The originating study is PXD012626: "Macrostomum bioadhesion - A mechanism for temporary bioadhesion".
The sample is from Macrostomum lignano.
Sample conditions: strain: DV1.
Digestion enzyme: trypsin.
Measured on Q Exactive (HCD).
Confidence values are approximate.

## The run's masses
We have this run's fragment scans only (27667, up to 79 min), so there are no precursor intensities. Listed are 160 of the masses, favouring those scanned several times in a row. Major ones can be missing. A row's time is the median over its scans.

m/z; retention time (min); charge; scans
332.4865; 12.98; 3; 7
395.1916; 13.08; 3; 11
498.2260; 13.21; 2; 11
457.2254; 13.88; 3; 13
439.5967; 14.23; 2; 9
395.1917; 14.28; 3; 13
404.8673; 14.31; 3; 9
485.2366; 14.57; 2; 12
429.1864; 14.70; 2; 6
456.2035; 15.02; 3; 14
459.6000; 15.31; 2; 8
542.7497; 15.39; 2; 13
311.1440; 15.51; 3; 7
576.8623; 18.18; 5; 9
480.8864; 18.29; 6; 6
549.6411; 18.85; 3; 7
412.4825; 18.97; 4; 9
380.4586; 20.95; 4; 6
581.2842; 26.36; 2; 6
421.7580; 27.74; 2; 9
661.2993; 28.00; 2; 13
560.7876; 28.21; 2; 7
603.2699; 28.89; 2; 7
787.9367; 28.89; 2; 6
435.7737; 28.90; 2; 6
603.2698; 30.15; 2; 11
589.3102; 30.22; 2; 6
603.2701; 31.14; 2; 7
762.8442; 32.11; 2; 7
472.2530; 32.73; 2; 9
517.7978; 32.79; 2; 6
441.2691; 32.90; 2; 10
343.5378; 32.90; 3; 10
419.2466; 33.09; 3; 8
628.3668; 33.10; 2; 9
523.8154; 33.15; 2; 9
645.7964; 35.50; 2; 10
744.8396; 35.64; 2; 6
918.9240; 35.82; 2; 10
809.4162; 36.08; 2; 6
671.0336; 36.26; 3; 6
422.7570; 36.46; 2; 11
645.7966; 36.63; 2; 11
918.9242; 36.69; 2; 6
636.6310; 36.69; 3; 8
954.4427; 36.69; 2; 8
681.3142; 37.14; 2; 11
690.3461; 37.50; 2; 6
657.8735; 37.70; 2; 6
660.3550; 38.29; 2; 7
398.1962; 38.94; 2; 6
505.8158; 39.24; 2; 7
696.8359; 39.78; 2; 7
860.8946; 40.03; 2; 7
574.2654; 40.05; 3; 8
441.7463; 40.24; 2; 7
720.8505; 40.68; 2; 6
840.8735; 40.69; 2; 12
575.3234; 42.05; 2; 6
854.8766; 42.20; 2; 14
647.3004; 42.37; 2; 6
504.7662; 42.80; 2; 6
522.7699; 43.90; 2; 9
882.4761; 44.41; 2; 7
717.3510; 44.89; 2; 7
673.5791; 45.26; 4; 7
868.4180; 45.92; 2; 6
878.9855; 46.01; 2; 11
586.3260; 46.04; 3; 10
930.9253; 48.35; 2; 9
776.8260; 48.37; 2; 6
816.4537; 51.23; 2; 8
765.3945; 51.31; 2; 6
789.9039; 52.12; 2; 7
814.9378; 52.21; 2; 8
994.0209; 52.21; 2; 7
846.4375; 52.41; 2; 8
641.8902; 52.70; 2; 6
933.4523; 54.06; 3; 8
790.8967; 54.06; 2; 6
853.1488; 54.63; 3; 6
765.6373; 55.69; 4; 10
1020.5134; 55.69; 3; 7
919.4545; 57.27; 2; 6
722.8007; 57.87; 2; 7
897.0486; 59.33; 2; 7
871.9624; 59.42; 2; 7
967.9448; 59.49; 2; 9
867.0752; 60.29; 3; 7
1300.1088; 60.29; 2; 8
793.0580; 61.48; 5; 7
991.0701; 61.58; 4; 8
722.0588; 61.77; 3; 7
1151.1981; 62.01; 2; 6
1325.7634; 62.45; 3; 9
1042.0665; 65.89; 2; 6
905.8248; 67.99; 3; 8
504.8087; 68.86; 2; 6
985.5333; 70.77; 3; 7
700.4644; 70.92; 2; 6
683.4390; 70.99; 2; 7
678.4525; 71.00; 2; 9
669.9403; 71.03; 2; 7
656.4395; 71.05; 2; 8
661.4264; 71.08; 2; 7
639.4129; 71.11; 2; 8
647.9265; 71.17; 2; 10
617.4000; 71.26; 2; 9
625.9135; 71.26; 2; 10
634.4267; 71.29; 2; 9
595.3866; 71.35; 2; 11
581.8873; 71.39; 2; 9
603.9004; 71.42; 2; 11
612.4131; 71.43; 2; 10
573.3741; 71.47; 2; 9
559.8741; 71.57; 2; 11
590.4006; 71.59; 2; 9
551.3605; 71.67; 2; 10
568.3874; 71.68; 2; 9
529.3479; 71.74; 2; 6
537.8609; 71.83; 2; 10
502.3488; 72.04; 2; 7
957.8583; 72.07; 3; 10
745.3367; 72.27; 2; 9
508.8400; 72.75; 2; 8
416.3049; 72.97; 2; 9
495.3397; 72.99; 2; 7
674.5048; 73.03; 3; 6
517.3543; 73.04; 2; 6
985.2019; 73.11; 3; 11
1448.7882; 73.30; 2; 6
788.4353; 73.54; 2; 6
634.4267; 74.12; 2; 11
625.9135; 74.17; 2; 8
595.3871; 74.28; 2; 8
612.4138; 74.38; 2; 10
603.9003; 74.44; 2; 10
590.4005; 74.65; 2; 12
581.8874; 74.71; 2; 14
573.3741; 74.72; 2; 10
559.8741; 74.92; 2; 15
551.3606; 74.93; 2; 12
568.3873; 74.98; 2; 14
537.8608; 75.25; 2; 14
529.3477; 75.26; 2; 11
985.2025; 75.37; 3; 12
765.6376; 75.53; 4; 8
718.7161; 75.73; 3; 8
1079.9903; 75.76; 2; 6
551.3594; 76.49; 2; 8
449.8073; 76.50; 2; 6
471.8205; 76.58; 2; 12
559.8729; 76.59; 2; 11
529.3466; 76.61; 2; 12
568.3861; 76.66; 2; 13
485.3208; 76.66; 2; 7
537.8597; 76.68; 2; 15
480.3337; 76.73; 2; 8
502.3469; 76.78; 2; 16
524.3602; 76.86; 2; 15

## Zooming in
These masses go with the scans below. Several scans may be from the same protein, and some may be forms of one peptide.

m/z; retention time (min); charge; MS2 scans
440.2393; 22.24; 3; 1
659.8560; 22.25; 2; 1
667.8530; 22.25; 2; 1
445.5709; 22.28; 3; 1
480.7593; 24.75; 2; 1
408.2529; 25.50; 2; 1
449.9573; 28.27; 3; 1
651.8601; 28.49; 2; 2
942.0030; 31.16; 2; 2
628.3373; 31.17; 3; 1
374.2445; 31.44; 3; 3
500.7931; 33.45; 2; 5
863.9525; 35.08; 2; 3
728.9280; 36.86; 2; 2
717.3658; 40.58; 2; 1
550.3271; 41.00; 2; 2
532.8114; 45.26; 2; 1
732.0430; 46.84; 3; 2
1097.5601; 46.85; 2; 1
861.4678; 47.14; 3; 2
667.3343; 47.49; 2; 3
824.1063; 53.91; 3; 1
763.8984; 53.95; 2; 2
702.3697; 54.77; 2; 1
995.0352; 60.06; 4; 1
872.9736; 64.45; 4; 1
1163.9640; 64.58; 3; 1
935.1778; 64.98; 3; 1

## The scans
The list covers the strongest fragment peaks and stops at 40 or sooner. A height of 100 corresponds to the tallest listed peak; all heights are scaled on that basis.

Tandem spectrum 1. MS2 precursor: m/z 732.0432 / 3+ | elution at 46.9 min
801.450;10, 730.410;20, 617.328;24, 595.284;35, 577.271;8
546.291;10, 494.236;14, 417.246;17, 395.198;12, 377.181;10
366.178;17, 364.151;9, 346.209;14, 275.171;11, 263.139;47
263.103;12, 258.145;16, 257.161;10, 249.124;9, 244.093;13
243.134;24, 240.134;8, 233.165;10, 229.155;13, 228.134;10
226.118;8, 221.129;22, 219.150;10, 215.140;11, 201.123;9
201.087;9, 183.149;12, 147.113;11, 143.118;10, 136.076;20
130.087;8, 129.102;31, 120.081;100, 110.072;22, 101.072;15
First choice: DLHQTPPLTFDQALAEAAQK
Reliability: near certain
Fragment matches:
| m/z | ion |
|---|---|
| 120.081 | immonium F |
| 595.284 | b5 |
| 129.102 | y1-H2O |
| 617.328 | y6 |
| 221.129 | TF-CO internal |
| 110.072 | immonium H |
| 730.410 | y7 |
| 366.178 | b3 |
| 417.246 | y4 |
| 258.145 | y2-NH3 |
| 101.072 | immonium Q |
| 346.209 | y3 |
| 494.236 | b4 |
| 244.093 | DQ internal |
| 395.198 | b7++ |
| 263.103 | FD internal |
| 275.171 | y2 |
| 147.113 | y1 |
| 215.140 | LT internal |
| 546.291 | y5 |
| 801.450 | y8 |
| 257.161 | y2-H2O |
| 364.151 | TFD internal |
| 201.123 | a2 |
| 201.087 | AE internal |
| 249.124 | TF internal |
| 577.271 | b5-H2O |
| 130.087 | y1-NH3 |

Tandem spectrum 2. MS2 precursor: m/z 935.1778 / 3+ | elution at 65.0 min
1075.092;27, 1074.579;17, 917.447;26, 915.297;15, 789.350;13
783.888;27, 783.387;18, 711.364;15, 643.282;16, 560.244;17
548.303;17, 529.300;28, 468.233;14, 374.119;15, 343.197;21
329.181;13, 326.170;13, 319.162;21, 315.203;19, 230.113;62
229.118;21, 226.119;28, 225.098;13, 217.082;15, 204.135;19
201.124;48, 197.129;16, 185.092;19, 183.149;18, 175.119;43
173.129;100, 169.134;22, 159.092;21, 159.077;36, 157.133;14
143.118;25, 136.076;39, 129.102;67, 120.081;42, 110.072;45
First choice: TGAIVDVPVGEELLGRVVDALGNPIDGK
Reliability: very likely
Fragment matches:
| m/z | ion |
|---|---|
| 129.102 | y1-H2O |
| 230.113 | b3 |
| 159.077 | b2 |
| 529.300 | y5 |
| 343.197 | b4 |
| 319.162 | y3 |
| 204.135 | y2 |
| 315.203 | a4 |
| 1074.579 | y21++ |

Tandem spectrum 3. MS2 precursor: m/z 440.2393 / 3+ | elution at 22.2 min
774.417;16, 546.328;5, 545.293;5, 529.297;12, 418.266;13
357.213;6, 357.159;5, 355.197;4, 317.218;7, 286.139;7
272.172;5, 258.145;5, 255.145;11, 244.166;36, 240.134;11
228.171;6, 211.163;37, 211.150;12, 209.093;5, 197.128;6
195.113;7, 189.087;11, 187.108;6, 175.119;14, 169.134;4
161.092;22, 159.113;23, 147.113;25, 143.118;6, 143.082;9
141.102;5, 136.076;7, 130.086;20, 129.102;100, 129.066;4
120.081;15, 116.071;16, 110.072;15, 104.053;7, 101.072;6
First choice: TSVKEPMQTGIK
Reliability: near certain
Fragment matches:
| m/z | ion |
|---|---|
| 129.102 | y1-H2O |
| 147.113 | y1 |
| 159.113 | y3++ |
| 161.092 | a2 |
| 130.086 | y1-NH3 |
| 774.417 | y7 |
| 418.266 | y4 |
| 529.297 | y5-NH3 |
| 189.087 | b2 |
| 317.218 | y3 |
| 104.053 | immonium M |
| 101.072 | immonium Q |
| 357.213 | VKE internal |
| 546.328 | y5 |
| 357.159 | PMQ internal |
| 545.293 | b5 |
| 355.197 | KEP internal |

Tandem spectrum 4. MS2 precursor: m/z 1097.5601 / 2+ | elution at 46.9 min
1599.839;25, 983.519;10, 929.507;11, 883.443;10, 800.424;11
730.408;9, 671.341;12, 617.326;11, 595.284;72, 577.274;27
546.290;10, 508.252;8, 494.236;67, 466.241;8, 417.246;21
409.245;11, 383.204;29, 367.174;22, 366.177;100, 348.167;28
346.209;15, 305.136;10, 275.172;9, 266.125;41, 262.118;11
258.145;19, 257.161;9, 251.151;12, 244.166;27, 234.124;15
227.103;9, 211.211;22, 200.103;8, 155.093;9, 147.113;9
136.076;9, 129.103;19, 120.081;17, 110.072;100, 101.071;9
Same neutral mass as scan 1, at another charge and at about the same time. The peaks in common include that scan's b5, y1, y2, y3, y4, y5, y6 and y7.
First choice: DLHQTPPLTFDQALAEAAQK
Reliability: near certain
Fragment matches:
| m/z | ion |
|---|---|
| 110.072 | immonium H |
| 366.177 | b3 |
| 595.284 | b5 |
| 494.236 | b4 |
| 266.125 | HQ internal |
| 348.167 | b3-H2O |
| 577.274 | b5-H2O |
| 1599.839 | y15 |
| 367.174 | HQT internal |
| 417.246 | y4 |
| 129.103 | y1-H2O |
| 258.145 | y2-NH3 |
| 120.081 | immonium F |
| 346.209 | y3 |
| 671.341 | PPLTFD internal |
| 251.151 | LH internal |
| 409.245 | TPPL internal |
| 617.326 | y6 |
| 800.424 | y15++ |
| 929.507 | y9 |
| 546.290 | y5 |
| 101.071 | immonium Q |
| 275.172 | y2 |
| 730.408 | y7 |
| 257.161 | y2-H2O |
| 147.113 | y1 |
| 466.241 | a4 |
| 200.103 | QA internal |

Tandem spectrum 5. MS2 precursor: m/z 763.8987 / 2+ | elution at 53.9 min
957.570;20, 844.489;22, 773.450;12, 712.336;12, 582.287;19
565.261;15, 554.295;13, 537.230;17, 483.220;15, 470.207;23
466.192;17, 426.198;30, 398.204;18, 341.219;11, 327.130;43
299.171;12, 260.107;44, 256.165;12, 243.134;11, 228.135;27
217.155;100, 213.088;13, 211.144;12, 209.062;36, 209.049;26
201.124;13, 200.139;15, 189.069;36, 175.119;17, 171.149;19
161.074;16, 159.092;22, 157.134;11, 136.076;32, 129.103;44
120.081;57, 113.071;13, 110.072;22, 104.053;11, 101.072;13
First choice: GMALNLEPDNVGVVV
Reliability: toss-up
Fragment matches:
| m/z | ion |
|---|---|
| 217.155 | y2 |
| 260.107 | b3 |
| 327.130 | PDN internal |
| 189.069 | b2 |
| 426.198 | PDNV internal |
| 470.207 | b5-NH3 |
| 582.287 | PDNVGV internal |
| 161.074 | a2 |
| 483.220 | PDNVG internal |
| 299.171 | ALN internal |
| 256.165 | VGV internal |
| 712.336 | b7-NH3 |
| 341.219 | LNL internal |
| 104.053 | immonium M |

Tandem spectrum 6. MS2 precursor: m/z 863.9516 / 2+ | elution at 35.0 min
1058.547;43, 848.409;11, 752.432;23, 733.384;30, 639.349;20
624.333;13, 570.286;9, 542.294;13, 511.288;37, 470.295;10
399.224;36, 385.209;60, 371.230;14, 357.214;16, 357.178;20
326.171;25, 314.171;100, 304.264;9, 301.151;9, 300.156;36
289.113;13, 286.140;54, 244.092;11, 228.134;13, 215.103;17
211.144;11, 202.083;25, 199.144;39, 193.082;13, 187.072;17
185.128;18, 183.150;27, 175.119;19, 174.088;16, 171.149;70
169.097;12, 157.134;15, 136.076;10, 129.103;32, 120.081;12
First choice: VVDALGNPIDGKGAINSS
Reliability: very likely
Fragment matches:
| m/z | ion |
|---|---|
| 314.171 | b3 |
| 171.149 | a2 |
| 385.209 | b4 |
| 286.140 | VDA internal |
| 1058.547 | y11 |
| 199.144 | b2 |
| 511.288 | PIDGK internal |
| 399.224 | VDAL internal |
| 300.156 | DAL internal |
| 733.384 | y8 |
| 326.171 | PID internal |
| 357.178 | DALG internal |
| 357.214 | a4 |
| 289.113 | y3-H2O |
| 193.082 | y2 |
| 848.409 | y9 |
| 301.151 | DGK internal |

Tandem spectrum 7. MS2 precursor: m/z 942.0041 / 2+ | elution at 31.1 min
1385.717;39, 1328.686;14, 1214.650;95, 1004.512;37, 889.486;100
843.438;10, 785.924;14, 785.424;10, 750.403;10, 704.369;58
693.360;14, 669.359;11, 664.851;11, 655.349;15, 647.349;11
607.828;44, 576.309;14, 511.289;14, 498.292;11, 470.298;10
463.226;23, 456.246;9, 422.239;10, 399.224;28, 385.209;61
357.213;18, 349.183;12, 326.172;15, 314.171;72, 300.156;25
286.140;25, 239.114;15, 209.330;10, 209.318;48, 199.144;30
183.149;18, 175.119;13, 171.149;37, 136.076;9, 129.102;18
Against scan 6, the neutral mass is about 156.11 Da heavier. Shared peaks include scan 6's b2, b3 and b4. Moved by the same mass: that scan's y2 to 349.183 (y3 here), y8 to 889.486 (y9 here), y9 to 1004.512 (y10 here), y11 to 1214.650 (y12 here).
First choice: VVDALGNPIDGKGAINSSR
Reliability: near certain
Fragment matches:
| m/z | ion |
|---|---|
| 889.486 | y9 |
| 1214.650 | y12 |
| 314.171 | b3 |
| 385.209 | b4 |
| 704.369 | y7 |
| 607.828 | y12++ |
| 1385.717 | y14 |
| 1004.512 | y10 |
| 171.149 | a2 |
| 199.144 | b2 |
| 399.224 | VDAL internal |
| 300.156 | DAL internal |
| 286.140 | VDA internal |
| 463.226 | y4 |
| 357.213 | a4 |
| 326.172 | PID internal |
| 1328.686 | y13 |
| 511.289 | PIDGK internal |
| 693.360 | y14++ |
| 785.924 | y16++ M+1 |
| 576.309 | y5 |
| 175.119 | y1 |
| 349.183 | y3 |
| 664.851 | y13++ |
| 647.349 | y6 |
| 498.292 | b5 |
| 669.359 | b7 |
| 785.424 | y16++ |
| 470.298 | a5 |

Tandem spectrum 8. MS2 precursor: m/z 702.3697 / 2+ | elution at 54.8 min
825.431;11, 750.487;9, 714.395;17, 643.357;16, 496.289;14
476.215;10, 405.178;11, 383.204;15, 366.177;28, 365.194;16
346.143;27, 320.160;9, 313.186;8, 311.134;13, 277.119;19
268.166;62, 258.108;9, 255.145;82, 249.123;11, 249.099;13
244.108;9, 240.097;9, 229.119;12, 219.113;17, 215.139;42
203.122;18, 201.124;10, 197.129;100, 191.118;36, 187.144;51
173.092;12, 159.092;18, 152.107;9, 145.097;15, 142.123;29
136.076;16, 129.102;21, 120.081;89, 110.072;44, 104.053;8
First choice: ITAFEQAFLQHV
Reliability: near certain
Fragment matches:
| m/z | ion |
|---|---|
| 197.129 | b2-H2O |
| 120.081 | immonium F |
| 255.145 | y2 |
| 268.166 | b3-H2O |
| 187.144 | a2 |
| 110.072 | immonium H |
| 215.139 | b2 |
| 191.118 | AF-CO internal |
| 366.177 | y3-NH3 |
| 277.119 | FE internal |
| 714.395 | y6 |
| 219.113 | AF internal |
| 365.194 | y3-H2O |
| 643.357 | y5 |
| 383.204 | y3 |
| 145.097 | TA-CO internal |
| 496.289 | y4 |
| 173.092 | TA internal |
| 825.431 | y7-NH3 |
| 249.123 | FE-CO internal |
| 405.178 | FEQ internal |
| 476.215 | AFEQ internal |
| 320.160 | TAF internal |
| 258.108 | EQ internal |
| 240.097 | EQ-H2O internal |

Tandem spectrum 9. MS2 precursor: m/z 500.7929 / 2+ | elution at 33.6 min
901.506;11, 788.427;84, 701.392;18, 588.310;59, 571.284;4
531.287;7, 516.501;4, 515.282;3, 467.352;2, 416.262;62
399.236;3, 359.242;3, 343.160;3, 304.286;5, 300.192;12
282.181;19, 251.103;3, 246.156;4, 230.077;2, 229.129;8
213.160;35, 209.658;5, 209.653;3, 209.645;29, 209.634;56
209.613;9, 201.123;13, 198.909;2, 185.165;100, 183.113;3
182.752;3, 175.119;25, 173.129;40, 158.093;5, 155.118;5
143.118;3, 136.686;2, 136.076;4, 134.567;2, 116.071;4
First choice: VLSIGDGIAR
Reliability: near certain
Fragment matches:
| m/z | ion |
|---|---|
| 185.165 | a2 |
| 788.427 | y8 |
| 416.262 | y4 |
| 588.310 | y6 |
| 173.129 | LS-CO internal |
| 213.160 | b2 |
| 175.119 | y1 |
| 282.181 | b3-H2O |
| 701.392 | y7 |
| 201.123 | LS internal |
| 300.192 | b3 |
| 901.506 | y9 |
| 229.129 | y2-NH3 |
| 531.287 | y5 |
| 158.093 | y1-NH3 |
| 571.284 | y6-NH3 |
| 246.156 | y2 |
| 343.160 | IGDG internal |
| 399.236 | y4-NH3 |
| 183.113 | LS-H2O internal |
| 359.242 | y3 |
| 230.077 | GDG internal |

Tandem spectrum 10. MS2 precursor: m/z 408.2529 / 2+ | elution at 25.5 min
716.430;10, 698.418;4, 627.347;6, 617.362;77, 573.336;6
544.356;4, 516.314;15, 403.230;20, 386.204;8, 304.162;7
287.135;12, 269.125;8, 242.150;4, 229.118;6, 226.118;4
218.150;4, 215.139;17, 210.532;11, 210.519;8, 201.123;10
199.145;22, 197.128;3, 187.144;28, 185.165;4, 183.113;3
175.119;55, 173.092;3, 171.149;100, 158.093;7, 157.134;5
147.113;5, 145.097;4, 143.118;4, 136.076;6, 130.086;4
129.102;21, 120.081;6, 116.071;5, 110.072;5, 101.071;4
First choice: VVTLVER
Reliability: near certain
Fragment matches:
| m/z | ion |
|---|---|
| 171.149 | a2 |
| 617.362 | y5 |
| 175.119 | y1 |
| 187.144 | TL-CO internal |
| 199.145 | b2 |
| 403.230 | y3 |
| 215.139 | TL internal |
| 516.314 | y4 |
| 287.135 | y2-NH3 |
| 716.430 | y6 |
| 201.123 | VT internal |
| 386.204 | y3-NH3 |
| 158.093 | y1-NH3 |
| 304.162 | y2 |
| 229.118 | VE internal |
| 698.418 | y6-H2O |
| 197.128 | TL-H2O internal |
| 183.113 | VT-H2O internal |

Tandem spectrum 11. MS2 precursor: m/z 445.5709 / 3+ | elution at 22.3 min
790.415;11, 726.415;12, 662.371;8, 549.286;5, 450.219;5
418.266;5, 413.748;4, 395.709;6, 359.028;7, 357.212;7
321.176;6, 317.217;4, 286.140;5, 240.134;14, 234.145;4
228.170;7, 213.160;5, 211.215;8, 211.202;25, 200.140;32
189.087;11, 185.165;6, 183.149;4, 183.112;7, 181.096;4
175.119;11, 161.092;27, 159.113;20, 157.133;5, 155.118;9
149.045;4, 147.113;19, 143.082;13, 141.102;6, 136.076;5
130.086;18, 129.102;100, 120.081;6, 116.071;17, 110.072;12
Relative to scan 3, the neutral mass is about 15.99 Da heavier. Shared peaks include scan 3's b2, y1, y3, y3++ and y4. Moved by the same mass: that scan's y7 to 790.415.
First choice: TSVKEPM[Oxidation]QTGIK
Reliability: very likely
Fragment matches:
| m/z | ion |
|---|---|
| 129.102 | y1-H2O |
| 161.092 | a2 |
| 159.113 | y3++ |
| 147.113 | y1 |
| 130.086 | y1-NH3 |
| 726.415 | y7-CH4SO |
| 189.087 | b2 |
| 790.415 | y7 |
| 357.212 | VKE internal |
| 395.709 | y7++ |
| 418.266 | y4 |
| 450.219 | b8-H2O++ |
| 317.217 | y3 |

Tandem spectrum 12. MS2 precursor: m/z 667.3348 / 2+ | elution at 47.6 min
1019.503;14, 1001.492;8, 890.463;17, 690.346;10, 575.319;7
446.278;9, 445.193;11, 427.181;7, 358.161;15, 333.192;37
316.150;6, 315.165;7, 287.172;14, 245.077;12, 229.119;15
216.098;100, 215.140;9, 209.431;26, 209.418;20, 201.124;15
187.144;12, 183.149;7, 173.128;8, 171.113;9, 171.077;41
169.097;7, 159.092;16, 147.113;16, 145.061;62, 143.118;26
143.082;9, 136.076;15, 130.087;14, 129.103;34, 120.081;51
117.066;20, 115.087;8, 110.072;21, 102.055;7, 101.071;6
First choice: SGAVESLDELWK
Reliability: near certain
Fragment matches:
| m/z | ion |
|---|---|
| 216.098 | b3 |
| 145.061 | b2 |
| 333.192 | y2 |
| 129.103 | y1-H2O |
| 143.118 | AV-CO internal |
| 117.066 | a2 |
| 890.463 | y7 |
| 147.113 | y1 |
| 159.092 | immonium W |
| 358.161 | LDE internal |
| 229.119 | VE internal |
| 201.124 | SL internal |
| 287.172 | a4 |
| 130.087 | y1-NH3 |
| 1019.503 | y8 |
| 245.077 | DE internal |
| 445.193 | ESLD internal |
| 690.346 | y5 |
| 171.113 | AV internal |
| 446.278 | y3 |
| 173.128 | SL-CO internal |
| 575.319 | y4 |
| 102.055 | immonium E |
| 315.165 | b4 |
| 316.150 | VES internal |

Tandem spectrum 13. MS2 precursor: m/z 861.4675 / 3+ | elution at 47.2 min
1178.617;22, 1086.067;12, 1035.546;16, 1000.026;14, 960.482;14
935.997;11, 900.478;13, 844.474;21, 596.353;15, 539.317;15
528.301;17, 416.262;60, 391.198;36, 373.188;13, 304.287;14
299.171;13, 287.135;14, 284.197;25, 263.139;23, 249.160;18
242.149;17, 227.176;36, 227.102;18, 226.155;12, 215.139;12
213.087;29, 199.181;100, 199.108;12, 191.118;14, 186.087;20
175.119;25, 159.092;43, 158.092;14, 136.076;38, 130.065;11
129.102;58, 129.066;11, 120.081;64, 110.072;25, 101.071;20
First choice: ILGQTAQANLEETGRVLSIGDGIAR
Reliability: very likely
Fragment matches:
| m/z | ion |
|---|---|
| 199.181 | a2 |
| 416.262 | y4 |
| 227.176 | b2 |
| 175.119 | y1 |
| 284.197 | b3 |
| 1178.617 | y23++ |
| 101.071 | immonium Q |
| 242.149 | GIA internal |
| 1035.546 | y20++ |
| 158.092 | y1-NH3 |
| 1000.026 | y19++ |
| 287.135 | GQT internal |
| 299.171 | LGQ internal |
| 900.478 | y17++ |
| 1086.067 | y21++ |
| 935.997 | y18++ |

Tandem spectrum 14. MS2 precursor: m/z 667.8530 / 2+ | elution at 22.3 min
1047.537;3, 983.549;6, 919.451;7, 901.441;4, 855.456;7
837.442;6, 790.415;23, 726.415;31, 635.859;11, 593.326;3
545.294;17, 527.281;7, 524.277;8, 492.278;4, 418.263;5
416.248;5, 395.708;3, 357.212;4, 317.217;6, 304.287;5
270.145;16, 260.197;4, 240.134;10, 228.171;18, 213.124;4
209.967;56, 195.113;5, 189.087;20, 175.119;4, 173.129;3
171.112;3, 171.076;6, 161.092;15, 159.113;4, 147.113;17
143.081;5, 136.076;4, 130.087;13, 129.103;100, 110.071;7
The same neutral mass as scan 11, at another charge and at about the same time. The peaks in common include scan 11's b2, y1, y3, y4, y7 and y7++.
First choice: TSVKEPM[Oxidation]QTGIK
Reliability: near certain
Fragment matches:
| m/z | ion |
|---|---|
| 129.103 | y1-H2O |
| 726.415 | y7-CH4SO |
| 790.415 | y7 |
| 189.087 | b2 |
| 147.113 | y1 |
| 545.294 | b5 |
| 270.145 | b3-H2O |
| 161.092 | a2 |
| 130.087 | y1-NH3 |
| 524.277 | y9++ |
| 527.281 | b5-H2O |
| 855.456 | y8-CH4SO |
| 919.451 | y8 |
| 317.217 | y3 |
| 983.549 | y9-CH4SO |
| 171.076 | b2-H2O |
| 418.263 | y4 |
| 416.248 | b4 |
| 357.212 | VKE internal |
| 492.278 | y9-CH4SO++ |
| 901.441 | y8-H2O |
| 260.197 | y2 |
| 395.708 | y7++ |
| 1047.537 | y9 |

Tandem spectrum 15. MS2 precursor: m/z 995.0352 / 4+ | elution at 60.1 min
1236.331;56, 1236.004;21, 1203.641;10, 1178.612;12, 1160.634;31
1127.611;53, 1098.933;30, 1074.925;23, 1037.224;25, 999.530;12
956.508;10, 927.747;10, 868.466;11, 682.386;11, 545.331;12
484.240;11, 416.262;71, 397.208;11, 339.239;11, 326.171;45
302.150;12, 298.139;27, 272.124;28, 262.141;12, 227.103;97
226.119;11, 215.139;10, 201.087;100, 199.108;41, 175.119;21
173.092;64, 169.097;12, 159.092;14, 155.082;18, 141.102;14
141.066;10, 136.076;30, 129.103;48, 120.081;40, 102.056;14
Relative to scan 13, this peptide measures about 1394.73 Da heavier. Recurring here: that scan's y1, y4 and y23++.
First choice: AEAPEVSAILEERILGQTAQANLEETGRVLSIGDGIAR
Reliability: very likely
Fragment matches:
| m/z | ion |
|---|---|
| 201.087 | b2 |
| 227.103 | PE internal |
| 416.262 | y4 |
| 173.092 | a2 |
| 1236.331 | y35+++ M+1 |
| 1127.611 | y32+++ |
| 326.171 | PEV internal |
| 199.108 | PE-CO internal |
| 1160.634 | y33+++ |
| 272.124 | b3 |
| 298.139 | EAP internal |
| 1037.224 | y29+++ |
| 1074.925 | y30+++ |
| 1236.004 | y35+++ |
| 175.119 | y1 |
| 141.102 | AP-CO internal |
| 102.056 | immonium E |
| 999.530 | y28+++ |
| 169.097 | AP internal |
| 1178.612 | y23++ |
| 397.208 | APEV internal |
| 484.240 | PEVSA internal |
| 1203.641 | y34+++ |
| 956.508 | y27+++ |

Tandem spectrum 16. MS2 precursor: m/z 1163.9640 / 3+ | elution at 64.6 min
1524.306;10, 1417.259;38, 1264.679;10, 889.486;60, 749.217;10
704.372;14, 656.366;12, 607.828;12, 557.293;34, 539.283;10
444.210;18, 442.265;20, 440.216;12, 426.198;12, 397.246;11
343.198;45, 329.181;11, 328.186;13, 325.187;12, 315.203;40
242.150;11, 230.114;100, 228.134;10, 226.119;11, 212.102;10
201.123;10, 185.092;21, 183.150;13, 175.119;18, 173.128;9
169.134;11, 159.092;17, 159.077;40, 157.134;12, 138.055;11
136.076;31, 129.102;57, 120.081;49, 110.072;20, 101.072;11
First choice: TGAIVDVPVGEELLGRVVDALGNPIDGKGAINSSR picked at isotope +1
Reliability: very likely
Fragment matches:
| m/z | ion |
|---|---|
| 230.114 | b3 |
| 889.486 | y9 |
| 343.198 | b4 |
| 159.077 | b2 |
| 315.203 | a4 |
| 1417.259 | y28++ |
| 557.293 | b6 |
| 442.265 | b5 |
| 175.119 | y1 |
| 704.372 | y7 |
| 328.186 | IVD internal |
| 325.187 | b4-H2O |
| 440.216 | NPID internal |
| 607.828 | y12++ |
| 656.366 | b7 |
| 242.150 | GAI internal |
| 1524.306 | y30++ |
| 539.283 | b6-H2O |
| 228.134 | IN internal |
| 212.102 | b3-H2O |

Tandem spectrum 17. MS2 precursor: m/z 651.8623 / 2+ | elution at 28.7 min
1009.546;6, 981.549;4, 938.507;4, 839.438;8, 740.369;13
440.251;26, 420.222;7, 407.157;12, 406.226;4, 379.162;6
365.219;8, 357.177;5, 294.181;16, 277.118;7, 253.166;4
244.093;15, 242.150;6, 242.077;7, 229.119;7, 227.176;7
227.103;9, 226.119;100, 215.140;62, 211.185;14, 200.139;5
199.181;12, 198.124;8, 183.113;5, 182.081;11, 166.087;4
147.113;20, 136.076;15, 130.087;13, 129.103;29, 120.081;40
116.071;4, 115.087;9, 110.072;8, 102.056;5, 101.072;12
First choice: LRNPGSDVVAFK
Reliability: very likely
Fragment matches:
| m/z | ion |
|---|---|
| 120.081 | immonium F |
| 129.103 | y1-H2O |
| 147.113 | y1 |
| 294.181 | y2 |
| 130.087 | y1-NH3 |
| 740.369 | b7 |
| 839.438 | b8 |
| 365.219 | y3 |
| 420.222 | b8++ |
| 1009.546 | b10 |
| 938.507 | b9 |
| 253.166 | b2-NH3 |
| 981.549 | a10 |

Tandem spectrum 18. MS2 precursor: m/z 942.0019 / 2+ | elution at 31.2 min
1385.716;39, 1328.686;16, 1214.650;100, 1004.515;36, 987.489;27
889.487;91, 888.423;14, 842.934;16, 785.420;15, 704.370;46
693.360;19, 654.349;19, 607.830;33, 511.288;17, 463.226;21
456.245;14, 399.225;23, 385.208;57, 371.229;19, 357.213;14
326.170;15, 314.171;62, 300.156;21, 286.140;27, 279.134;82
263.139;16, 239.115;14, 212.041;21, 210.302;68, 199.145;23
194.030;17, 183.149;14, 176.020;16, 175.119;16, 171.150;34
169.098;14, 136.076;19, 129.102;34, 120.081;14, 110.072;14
The same precursor as scan 7 and at about the same time. The peaks in common include that scan's y9, y10, y12, y12++, y13, y14, y14++ and y16++.
First choice: VVDALGNPIDGKGAINSSR
Reliability: near certain
Fragment matches:
| m/z | ion |
|---|---|
| 1214.650 | y12 |
| 889.487 | y9 |
| 314.171 | b3 |
| 385.208 | b4 |
| 704.370 | y7 |
| 1385.716 | y14 |
| 1004.515 | y10 |
| 171.150 | a2 |
| 607.830 | y12++ |
| 987.489 | y10-NH3 |
| 286.140 | VDA internal |
| 399.225 | VDAL internal |
| 199.145 | b2 |
| 300.156 | DAL internal |
| 463.226 | y4 |
| 693.360 | y14++ |
| 654.349 | b14++ |
| 511.288 | PIDGK internal |
| 1328.686 | y13 |
| 175.119 | y1 |
| 842.934 | y17++ |
| 785.420 | y16++ |
| 326.170 | PID internal |
| 357.213 | a4 |

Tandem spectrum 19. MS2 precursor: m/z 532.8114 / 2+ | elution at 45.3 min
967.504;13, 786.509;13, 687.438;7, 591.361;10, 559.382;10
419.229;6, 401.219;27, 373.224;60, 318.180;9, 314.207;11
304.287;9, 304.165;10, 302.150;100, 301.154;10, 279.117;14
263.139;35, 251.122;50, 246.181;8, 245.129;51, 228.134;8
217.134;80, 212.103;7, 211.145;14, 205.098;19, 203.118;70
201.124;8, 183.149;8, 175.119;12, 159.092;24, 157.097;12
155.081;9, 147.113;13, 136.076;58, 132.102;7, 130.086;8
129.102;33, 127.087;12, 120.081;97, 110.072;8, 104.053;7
First choice: FMVQSLLVK
Reliability: very likely
Fragment matches:
| m/z | ion |
|---|---|
| 120.081 | immonium F |
| 251.122 | a2 |
| 129.102 | y1-H2O |
| 279.117 | b2 |
| 147.113 | y1 |
| 786.509 | y7 |
| 314.207 | SLL internal |
| 559.382 | y5 |
| 130.086 | y1-NH3 |
| 246.181 | y2 |
| 104.053 | immonium M |
| 687.438 | y6 |

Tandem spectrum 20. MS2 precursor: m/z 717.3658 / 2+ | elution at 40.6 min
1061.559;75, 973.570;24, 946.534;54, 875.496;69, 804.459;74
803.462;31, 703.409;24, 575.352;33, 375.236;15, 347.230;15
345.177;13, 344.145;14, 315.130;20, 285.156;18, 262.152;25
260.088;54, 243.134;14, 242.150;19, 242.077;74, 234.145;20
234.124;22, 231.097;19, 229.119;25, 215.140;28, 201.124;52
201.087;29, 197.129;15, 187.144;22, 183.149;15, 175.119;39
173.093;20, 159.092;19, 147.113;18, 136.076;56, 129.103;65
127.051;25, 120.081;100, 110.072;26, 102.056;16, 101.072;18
First choice: GSDLDAATQSLLSR
Reliability: near certain
Fragment matches:
| m/z | ion |
|---|---|
| 1061.559 | y10 |
| 804.459 | y7 |
| 242.077 | b3-H2O |
| 875.496 | y8 |
| 260.088 | b3 |
| 946.534 | y9 |
| 201.124 | SL internal |
| 175.119 | y1 |
| 575.352 | y5 |
| 229.119 | DL internal |
| 262.152 | y2 |
| 127.051 | b2-H2O |
| 703.409 | y6 |
| 173.093 | AT internal |
| 101.072 | immonium Q |
| 375.236 | y3 |
| 344.145 | DLD internal |

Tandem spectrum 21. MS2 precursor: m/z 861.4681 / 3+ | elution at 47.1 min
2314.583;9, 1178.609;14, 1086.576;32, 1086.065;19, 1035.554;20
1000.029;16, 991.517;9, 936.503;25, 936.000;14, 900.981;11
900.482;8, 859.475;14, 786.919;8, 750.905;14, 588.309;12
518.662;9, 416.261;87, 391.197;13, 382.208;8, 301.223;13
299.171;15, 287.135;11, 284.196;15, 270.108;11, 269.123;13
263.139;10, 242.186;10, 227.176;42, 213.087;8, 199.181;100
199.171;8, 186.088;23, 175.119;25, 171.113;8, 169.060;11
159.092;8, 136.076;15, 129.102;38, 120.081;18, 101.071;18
The same precursor as scan 13 and at about the same time. Recurring here: scan 13's y1, y4, y17++, y18++, y19++, y20++, y21++ and y23++.
First choice: ILGQTAQANLEETGRVLSIGDGIAR
Reliability: very likely
Fragment matches:
| m/z | ion |
|---|---|
| 199.181 | a2 |
| 416.261 | y4 |
| 227.176 | b2 |
| 936.503 | y18++ M+1 |
| 175.119 | y1 |
| 186.088 | GQ internal |
| 1035.554 | y20++ |
| 1086.065 | y21++ |
| 101.071 | immonium Q |
| 1000.029 | y19++ |
| 299.171 | LGQ internal |
| 284.196 | b3 |
| 1178.609 | y23++ |
| 936.000 | y18++ |
| 269.123 | GQT-H2O internal |
| 588.309 | y6 |
| 287.135 | GQT internal |
| 900.981 | y17++ M+1 |
| 991.517 | y19-NH3++ |
| 786.919 | y15++ |
| 900.482 | y17++ |
| 171.113 | LG internal |

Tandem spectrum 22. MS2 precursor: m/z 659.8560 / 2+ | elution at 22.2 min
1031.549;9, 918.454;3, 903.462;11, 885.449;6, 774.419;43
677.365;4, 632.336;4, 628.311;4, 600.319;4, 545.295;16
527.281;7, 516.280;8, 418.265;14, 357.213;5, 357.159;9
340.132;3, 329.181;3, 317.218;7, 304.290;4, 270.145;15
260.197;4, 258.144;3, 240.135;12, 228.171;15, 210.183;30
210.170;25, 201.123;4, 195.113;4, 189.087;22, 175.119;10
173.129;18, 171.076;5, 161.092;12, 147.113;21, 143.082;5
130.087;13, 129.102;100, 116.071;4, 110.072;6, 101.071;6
Same neutral mass as scan 3, in a different charge state and at about the same time. The peaks in common include that scan's b2, b5, y1, y3, y4 and y7.
First choice: TSVKEPMQTGIK
Reliability: near certain
Fragment matches:
| m/z | ion |
|---|---|
| 129.102 | y1-H2O |
| 774.419 | y7 |
| 189.087 | b2 |
| 147.113 | y1 |
| 545.295 | b5 |
| 228.171 | VK internal |
| 270.145 | b3-H2O |
| 418.265 | y4 |
| 130.087 | y1-NH3 |
| 161.092 | a2 |
| 240.135 | KE-H2O internal |
| 903.462 | y8 |
| 1031.549 | y9 |
| 357.159 | PMQ internal |
| 516.280 | y9++ |
| 317.218 | y3 |
| 527.281 | b5-H2O |
| 885.449 | y8-H2O |
| 101.071 | immonium Q |
| 357.213 | VKE internal |
| 171.076 | b2-H2O |
| 260.197 | y2 |
| 677.365 | y6 |
| 628.311 | PMQTGI internal |
| 258.144 | KE internal |

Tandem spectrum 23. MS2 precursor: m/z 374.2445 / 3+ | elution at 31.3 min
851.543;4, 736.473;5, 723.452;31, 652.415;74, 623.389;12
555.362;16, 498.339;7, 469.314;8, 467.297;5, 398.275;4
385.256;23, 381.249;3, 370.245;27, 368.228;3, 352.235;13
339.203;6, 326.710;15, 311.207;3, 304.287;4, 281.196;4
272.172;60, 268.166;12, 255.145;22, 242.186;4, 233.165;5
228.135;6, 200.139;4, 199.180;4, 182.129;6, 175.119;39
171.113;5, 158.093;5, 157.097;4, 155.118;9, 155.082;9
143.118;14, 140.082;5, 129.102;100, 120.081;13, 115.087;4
First choice: VGLKAPGIIPR
Reliability: near certain
Fragment matches:
| m/z | ion |
|---|---|
| 129.102 | a2 |
| 652.415 | y6 |
| 272.172 | y2 |
| 175.119 | y1 |
| 723.452 | y7 |
| 370.245 | GLKA internal |
| 385.256 | y3 |
| 255.145 | y2-NH3 |
| 555.362 | y5 |
| 326.710 | y6++ |
| 143.118 | GL-CO internal |
| 268.166 | PGI internal |
| 623.389 | b7 |
| 155.082 | PG internal |
| 469.314 | b5 |
| 498.339 | y4 |
| 339.203 | APGI internal |
| 736.473 | b8 |
| 158.093 | y1-NH3 |
| 171.113 | GL internal |
| 157.097 | b2 |
| 398.275 | b4 |
| 242.186 | a3 |
| 200.139 | KA internal |
| 851.543 | y8 |
| 368.228 | y3-NH3 |
| 381.249 | b4-NH3 |

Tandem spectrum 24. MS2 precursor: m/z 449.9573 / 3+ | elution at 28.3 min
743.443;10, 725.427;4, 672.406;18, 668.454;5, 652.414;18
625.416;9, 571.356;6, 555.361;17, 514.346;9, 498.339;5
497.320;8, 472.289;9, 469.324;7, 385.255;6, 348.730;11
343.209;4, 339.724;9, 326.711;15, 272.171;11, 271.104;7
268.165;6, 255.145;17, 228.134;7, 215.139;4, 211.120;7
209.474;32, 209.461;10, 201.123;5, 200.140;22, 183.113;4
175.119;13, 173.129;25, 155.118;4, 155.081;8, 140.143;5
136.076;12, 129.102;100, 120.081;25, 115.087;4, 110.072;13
Against scan 23, this peptide measures about 227.14 Da heavier. The peaks in common include scan 23's y1, y2, y3, y4, y5, y6 and y6++. Moved by the same mass: scan 23's b4 to 625.416 (b6 here).
First choice: ARVGLKAPGIIPR
Reliability: near certain
Fragment matches:
| m/z | ion |
|---|---|
| 652.414 | y6 |
| 555.361 | y5 |
| 255.145 | y2-NH3 |
| 326.711 | y6++ |
| 175.119 | y1 |
| 272.171 | y2 |
| 348.730 | b7++ |
| 339.724 | b7-H2O++ |
| 625.416 | b6 |
| 497.320 | b5 |
| 469.324 | a5 |
| 211.120 | b2-NH3 |
| 385.255 | y3 |
| 268.165 | PGI internal |
| 498.339 | y4 |

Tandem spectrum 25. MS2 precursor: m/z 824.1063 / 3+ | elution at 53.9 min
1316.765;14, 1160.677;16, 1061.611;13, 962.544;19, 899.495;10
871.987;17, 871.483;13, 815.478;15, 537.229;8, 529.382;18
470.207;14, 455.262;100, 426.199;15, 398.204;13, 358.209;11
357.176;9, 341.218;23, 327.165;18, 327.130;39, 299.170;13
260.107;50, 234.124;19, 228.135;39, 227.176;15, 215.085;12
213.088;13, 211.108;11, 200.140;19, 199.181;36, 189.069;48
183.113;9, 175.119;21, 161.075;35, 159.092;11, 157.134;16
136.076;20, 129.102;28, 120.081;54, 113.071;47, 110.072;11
First choice: GMALNLEPDNVGVVVFGNDKLIR
Reliability: very likely
Fragment matches:
| m/z | ion |
|---|---|
| 120.081 | immonium F |
| 260.107 | b3 |
| 189.069 | b2 |
| 327.130 | PDN internal |
| 161.075 | a2 |
| 341.218 | LNL internal |
| 175.119 | y1 |
| 962.544 | y8 |
| 529.382 | y4 |
| 871.987 | y16++ M+1 |
| 1160.677 | y10 |
| 815.478 | y7 |
| 426.199 | PDNV internal |
| 1316.765 | y12 |
| 470.207 | b5-NH3 |
| 1061.611 | y9 |
| 871.483 | y16++ |
| 299.170 | ALN internal |
| 357.176 | NLE internal |

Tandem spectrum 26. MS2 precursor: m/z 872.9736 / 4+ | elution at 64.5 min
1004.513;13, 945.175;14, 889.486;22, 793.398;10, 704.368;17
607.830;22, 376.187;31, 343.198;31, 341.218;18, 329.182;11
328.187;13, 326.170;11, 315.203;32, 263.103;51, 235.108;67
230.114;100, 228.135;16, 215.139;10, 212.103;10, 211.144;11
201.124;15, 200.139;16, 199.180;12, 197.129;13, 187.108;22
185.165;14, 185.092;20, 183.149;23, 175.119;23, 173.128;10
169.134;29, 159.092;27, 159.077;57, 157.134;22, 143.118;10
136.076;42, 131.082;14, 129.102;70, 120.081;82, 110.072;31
Against scan 2, this peptide measures about 685.35 Da heavier. Shared peaks include scan 2's b2, b3 and b4. Shifted by that mass: scan 2's y2 to 889.486 (y9 here), y3 to 1004.513 (y10 here).
First choice: TGAIVDVPVGEELLGRVVDALGNPIDGKGAINSSR
Reliability: very likely
Fragment matches:
| m/z | ion |
|---|---|
| 230.114 | b3 |
| 159.077 | b2 |
| 315.203 | a4 |
| 343.198 | b4 |
| 175.119 | y1 |
| 607.830 | y12++ |
| 889.486 | y9 |
| 341.218 | GAIV internal |
| 704.368 | y7 |
| 131.082 | a2 |
| 945.175 | y28+++ |
| 328.187 | IVD internal |
| 1004.513 | y10 |
| 326.170 | PID internal |
| 212.103 | b3-H2O |

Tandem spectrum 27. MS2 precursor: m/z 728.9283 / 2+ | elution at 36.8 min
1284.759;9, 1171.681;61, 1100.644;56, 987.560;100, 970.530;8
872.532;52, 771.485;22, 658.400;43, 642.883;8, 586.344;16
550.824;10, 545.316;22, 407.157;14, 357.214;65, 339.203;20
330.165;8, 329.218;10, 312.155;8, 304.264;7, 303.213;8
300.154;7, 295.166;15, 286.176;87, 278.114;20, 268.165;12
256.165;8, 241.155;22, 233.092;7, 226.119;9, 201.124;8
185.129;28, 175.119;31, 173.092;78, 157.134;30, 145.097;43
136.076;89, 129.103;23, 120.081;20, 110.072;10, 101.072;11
First choice: TAIAIDTIINQKR
Reliability: near certain
Fragment matches:
| m/z | ion |
|---|---|
| 987.560 | y8 |
| 286.176 | b3 |
| 173.092 | b2 |
| 357.214 | b4 |
| 1171.681 | y10 |
| 1100.644 | y9 |
| 872.532 | y7 |
| 145.097 | a2 |
| 658.400 | y5 |
| 175.119 | y1 |
| 157.134 | AI-CO internal |
| 185.129 | AI internal |
| 771.485 | y6 |
| 545.316 | y4 |
| 339.203 | b4-H2O |
| 586.344 | y10++ |
| 268.165 | b3-H2O |
| 101.072 | immonium Q |
| 329.218 | a4 |
| 550.824 | y9++ |
| 1284.759 | y11 |
| 256.165 | AIA internal |
| 970.530 | y8-NH3 |
| 330.165 | IDT internal |
| 312.155 | IDT-H2O internal |
| 303.213 | y2 |
| 642.883 | y11++ |
| 300.154 | AID internal |

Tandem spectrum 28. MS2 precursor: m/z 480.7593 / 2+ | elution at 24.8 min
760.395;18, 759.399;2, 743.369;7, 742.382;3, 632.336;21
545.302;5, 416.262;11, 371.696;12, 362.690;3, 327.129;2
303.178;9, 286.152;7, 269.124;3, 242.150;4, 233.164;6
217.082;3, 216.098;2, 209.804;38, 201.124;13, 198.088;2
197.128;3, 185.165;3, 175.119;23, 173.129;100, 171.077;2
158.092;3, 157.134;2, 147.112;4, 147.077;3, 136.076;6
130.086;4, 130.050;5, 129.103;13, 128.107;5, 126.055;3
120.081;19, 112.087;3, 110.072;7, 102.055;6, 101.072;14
First choice: SLQSEIQR
Reliability: near certain
Fragment matches:
| m/z | ion |
|---|---|
| 173.129 | a2 |
| 175.119 | y1 |
| 632.336 | y5 |
| 760.395 | y6 |
| 101.072 | immonium Q |
| 201.124 | b2 |
| 371.696 | y6-H2O++ |
| 416.262 | y3 |
| 303.178 | y2 |
| 286.152 | y2-NH3 |
| 743.369 | y6-NH3 |
| 102.055 | immonium E |
| 545.302 | y4 |
| 242.150 | LQ internal |
| 742.382 | y6-H2O |
| 158.092 | y1-NH3 |
| 112.087 | immonium R-NH3 |
| 217.082 | SE internal |
| 198.088 | QS-H2O internal |
| 216.098 | QS internal |

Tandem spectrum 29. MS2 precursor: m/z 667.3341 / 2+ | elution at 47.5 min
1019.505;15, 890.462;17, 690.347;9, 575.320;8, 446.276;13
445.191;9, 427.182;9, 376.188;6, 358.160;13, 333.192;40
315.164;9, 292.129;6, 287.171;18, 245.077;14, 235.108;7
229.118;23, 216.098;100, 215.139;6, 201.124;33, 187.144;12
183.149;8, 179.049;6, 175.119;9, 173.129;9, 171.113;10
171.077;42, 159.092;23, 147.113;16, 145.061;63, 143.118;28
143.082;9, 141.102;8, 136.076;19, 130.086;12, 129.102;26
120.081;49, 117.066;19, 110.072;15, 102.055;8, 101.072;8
Same precursor as scan 12 and at about the same time. Shared peaks include that scan's b4, y1, y2, y3, y4, y5, y7 and y8.
First choice: SGAVESLDELWK
Reliability: near certain
Fragment matches:
| m/z | ion |
|---|---|
| 216.098 | b3 |
| 145.061 | b2 |
| 333.192 | y2 |
| 201.124 | SL internal |
| 143.118 | AV-CO internal |
| 129.102 | y1-H2O |
| 159.092 | immonium W |
| 229.118 | VE internal |
| 117.066 | a2 |
| 287.171 | a4 |
| 890.462 | y7 |
| 147.113 | y1 |
| 1019.505 | y8 |
| 245.077 | DE internal |
| 358.160 | LDE internal |
| 446.276 | y3 |
| 130.086 | y1-NH3 |
| 171.113 | AV internal |
| 690.347 | y5 |
| 315.164 | b4 |
| 173.129 | SL-CO internal |
| 445.191 | ESLD internal |
| 575.320 | y4 |
| 102.055 | immonium E |

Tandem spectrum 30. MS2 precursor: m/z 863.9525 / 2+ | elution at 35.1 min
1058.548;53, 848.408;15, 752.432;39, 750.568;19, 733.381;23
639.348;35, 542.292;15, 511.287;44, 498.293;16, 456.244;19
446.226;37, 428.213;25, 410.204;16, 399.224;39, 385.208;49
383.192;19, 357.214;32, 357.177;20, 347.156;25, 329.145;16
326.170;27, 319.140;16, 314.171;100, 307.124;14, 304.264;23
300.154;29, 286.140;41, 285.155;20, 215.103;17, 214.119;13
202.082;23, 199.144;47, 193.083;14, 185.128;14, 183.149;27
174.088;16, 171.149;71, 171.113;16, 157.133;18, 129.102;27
The same precursor as scan 6 and at about the same time. The peaks in common include scan 6's b2, b3, b4, y2, y8, y9 and y11.
First choice: VVDALGNPIDGKGAINSS
Reliability: near certain
Fragment matches:
| m/z | ion |
|---|---|
| 314.171 | b3 |
| 171.149 | a2 |
| 1058.548 | y11 |
| 385.208 | b4 |
| 199.144 | b2 |
| 511.287 | PIDGK internal |
| 286.140 | VDA internal |
| 399.224 | VDAL internal |
| 357.214 | a4 |
| 300.154 | DAL internal |
| 326.170 | PID internal |
| 733.381 | y8 |
| 357.177 | DALG internal |
| 285.155 | LGN internal |
| 383.192 | PIDG internal |
| 498.293 | b5 |
| 848.408 | y9 |
| 193.083 | y2 |
| 307.124 | y3 |

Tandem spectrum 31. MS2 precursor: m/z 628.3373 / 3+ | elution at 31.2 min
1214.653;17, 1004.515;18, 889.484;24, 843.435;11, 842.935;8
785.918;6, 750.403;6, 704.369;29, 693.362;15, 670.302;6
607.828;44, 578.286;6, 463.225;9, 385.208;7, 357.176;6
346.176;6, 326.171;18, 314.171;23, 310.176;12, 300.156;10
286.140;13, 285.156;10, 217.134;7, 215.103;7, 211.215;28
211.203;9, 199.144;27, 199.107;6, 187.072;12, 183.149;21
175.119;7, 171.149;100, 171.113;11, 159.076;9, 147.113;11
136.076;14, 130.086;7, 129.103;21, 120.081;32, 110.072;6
The same neutral mass as scan 18, at another charge and at about the same time. Recurring here: scan 18's y4, y7, y9, y10, y12, y12++, y14++ and y17++.
First choice: VVDALGNPIDGKGAINSSR
Reliability: near certain
Fragment matches:
| m/z | ion |
|---|---|
| 171.149 | a2 |
| 607.828 | y12++ |
| 704.369 | y7 |
| 199.144 | b2 |
| 889.484 | y9 |
| 314.171 | b3 |
| 1004.515 | y10 |
| 326.171 | PID internal |
| 1214.653 | y12 |
| 693.362 | y14++ |
| 286.140 | VDA internal |
| 187.072 | DA internal |
| 171.113 | LG internal |
| 843.435 | y17++ M+1 |
| 285.156 | LGN internal |
| 300.156 | DAL internal |
| 463.225 | y4 |
| 159.076 | DA-CO internal |
| 842.935 | y17++ |
| 385.208 | b4 |
| 175.119 | y1 |
| 215.103 | VD internal |
| 357.176 | DALG internal |

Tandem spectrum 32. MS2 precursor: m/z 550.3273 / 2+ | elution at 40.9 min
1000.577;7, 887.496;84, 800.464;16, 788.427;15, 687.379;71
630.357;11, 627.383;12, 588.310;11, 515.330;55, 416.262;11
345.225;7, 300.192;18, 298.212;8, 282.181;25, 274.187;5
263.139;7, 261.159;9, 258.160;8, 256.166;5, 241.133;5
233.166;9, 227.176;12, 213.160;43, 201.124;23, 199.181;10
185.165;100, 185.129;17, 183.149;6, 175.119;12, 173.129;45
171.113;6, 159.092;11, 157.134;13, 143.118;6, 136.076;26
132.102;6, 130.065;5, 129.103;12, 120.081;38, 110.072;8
Against scan 9, the neutral mass is about 99.07 Da heavier. Shared peaks include scan 9's b2 and b3. Shifted by that mass: that scan's y1 to 274.187 (y2 here), y2 to 345.225 (y3 here), y4 to 515.330 (y5 here), y5 to 630.357 (y6 here), y6 to 687.379 (y7 here).
First choice: VLSIGDGIARV
Reliability: near certain
Fragment matches:
| m/z | ion |
|---|---|
| 185.165 | a2 |
| 887.496 | y9 |
| 687.379 | y7 |
| 515.330 | y5 |
| 173.129 | LS-CO internal |
| 213.160 | b2 |
| 282.181 | b3-H2O |
| 201.124 | LS internal |
| 300.192 | b3 |
| 185.129 | IA internal |
| 800.464 | y8 |
| 157.134 | IA-CO internal |
| 630.357 | y6 |
| 345.225 | y3 |
| 1000.577 | y10 |
| 171.113 | IG internal |
| 143.118 | IG-CO internal |
| 274.187 | y2 |

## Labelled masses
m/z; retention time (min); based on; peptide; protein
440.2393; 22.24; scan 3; TSVKEPMQTGIK; ATP synthase subunit alpha (A0A1I8I806)
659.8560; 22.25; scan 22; TSVKEPMQTGIK; ATP synthase subunit alpha (A0A1I8I806)
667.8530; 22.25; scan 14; TSVKEPM[Oxidation]QTGIK; ATP synthase subunit alpha (A0A1I8I806)
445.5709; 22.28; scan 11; TSVKEPM[Oxidation]QTGIK; ATP synthase subunit alpha (A0A1I8I806)
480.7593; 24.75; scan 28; SLQSEIQR; MSP domain-containing protein (A0A1I8J0K3)
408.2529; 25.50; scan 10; VVTLVER; Uncharacterized protein (A0A267EUT6)
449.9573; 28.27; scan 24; ARVGLKAPGIIPR; ATP synthase subunit alpha (A0A1I8I806)
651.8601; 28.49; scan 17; LRNPGSDVVAFK; MSP domain-containing protein (A0A1I8J0K3)
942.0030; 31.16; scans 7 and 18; VVDALGNPIDGKGAINSSR; ATP synthase subunit alpha (A0A1I8I806)
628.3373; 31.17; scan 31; VVDALGNPIDGKGAINSSR; ATP synthase subunit alpha (A0A1I8I806)
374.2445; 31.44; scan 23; VGLKAPGIIPR; ATP synthase subunit alpha (A0A1I8I806)
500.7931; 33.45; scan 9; VLSIGDGIAR; ATP synthase subunit alpha (A0A1I8I806)
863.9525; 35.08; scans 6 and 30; VVDALGNPIDGKGAINSS; ATP synthase subunit alpha (A0A1I8I806)
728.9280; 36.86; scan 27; TAIAIDTIINQKR; ATP synthase subunit alpha (A0A1I8I806)
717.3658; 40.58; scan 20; GSDLDAATQSLLSR; ATP synthase subunit alpha (A0A1I8I806)
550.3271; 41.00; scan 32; VLSIGDGIARV; ATP synthase subunit alpha (A0A1I8I806)
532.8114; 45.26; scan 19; FMVQSLLVK; MSP domain-containing protein (A0A1I8J0K3)
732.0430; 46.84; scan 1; DLHQTPPLTFDQALAEAAQK; Uncharacterized protein (A0A267EUT6)
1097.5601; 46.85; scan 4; DLHQTPPLTFDQALAEAAQK; Uncharacterized protein (A0A267EUT6)
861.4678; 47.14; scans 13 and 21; ILGQTAQANLEETGRVLSIGDGIAR; ATP synthase subunit alpha (A0A1I8I806)
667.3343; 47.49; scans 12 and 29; SGAVESLDELWK; MSP domain-containing protein (A0A1I8J0K3)
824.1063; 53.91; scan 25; GMALNLEPDNVGVVVFGNDKLIR; ATP synthase subunit alpha (A0A1I8I806)
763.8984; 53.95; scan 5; GMALNLEPDNVGVVV (only a guess); ATP synthase subunit alpha (A0A1I8I806), if the peptide is right
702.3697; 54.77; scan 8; ITAFEQAFLQHV; ATP synthase subunit alpha (A0A1I8I806)
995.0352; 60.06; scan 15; AEAPEVSAILEERILGQTAQANLEETGRVLSIGDGIAR; ATP synthase subunit alpha (A0A1I8I806)
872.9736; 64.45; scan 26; TGAIVDVPVGEELLGRVVDALGNPIDGKGAINSSR; ATP synthase subunit alpha (A0A1I8I806)
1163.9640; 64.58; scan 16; TGAIVDVPVGEELLGRVVDALGNPIDGKGAINSSR picked at isotope +1; ATP synthase subunit alpha (A0A1I8I806)
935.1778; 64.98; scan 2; TGAIVDVPVGEELLGRVVDALGNPIDGK; ATP synthase subunit alpha (A0A1I8I806)

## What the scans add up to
- Scans 1, 4 and 10: 2 peptides of Uncharacterized protein (BOX15_Mlig003433g1, A0A267EUT6). These scans cover residues 17-36 and 206-212 of its 235 residues.
- Scans 2, 3, 6, 7, 8, 9, 11, 13, 14, 15, 16, 18, 20, 21, 22, 23, 24, 25, 26, 27, 30, 31 and 32: 15 peptides of ATP synthase subunit alpha (A0A1I8I806). These scans cover residues 477-515, 535-557, 565-624, 649-661, 880-893 and 934-945 of its 986 residues. Scan 5 may belong here too.
- Scans 12, 17, 19, 28 and 29: 4 peptides of MSP domain-containing protein (A0A1I8J0K3). These scans cover residues 30-41, 86-106 and 197-204 of its 501 residues.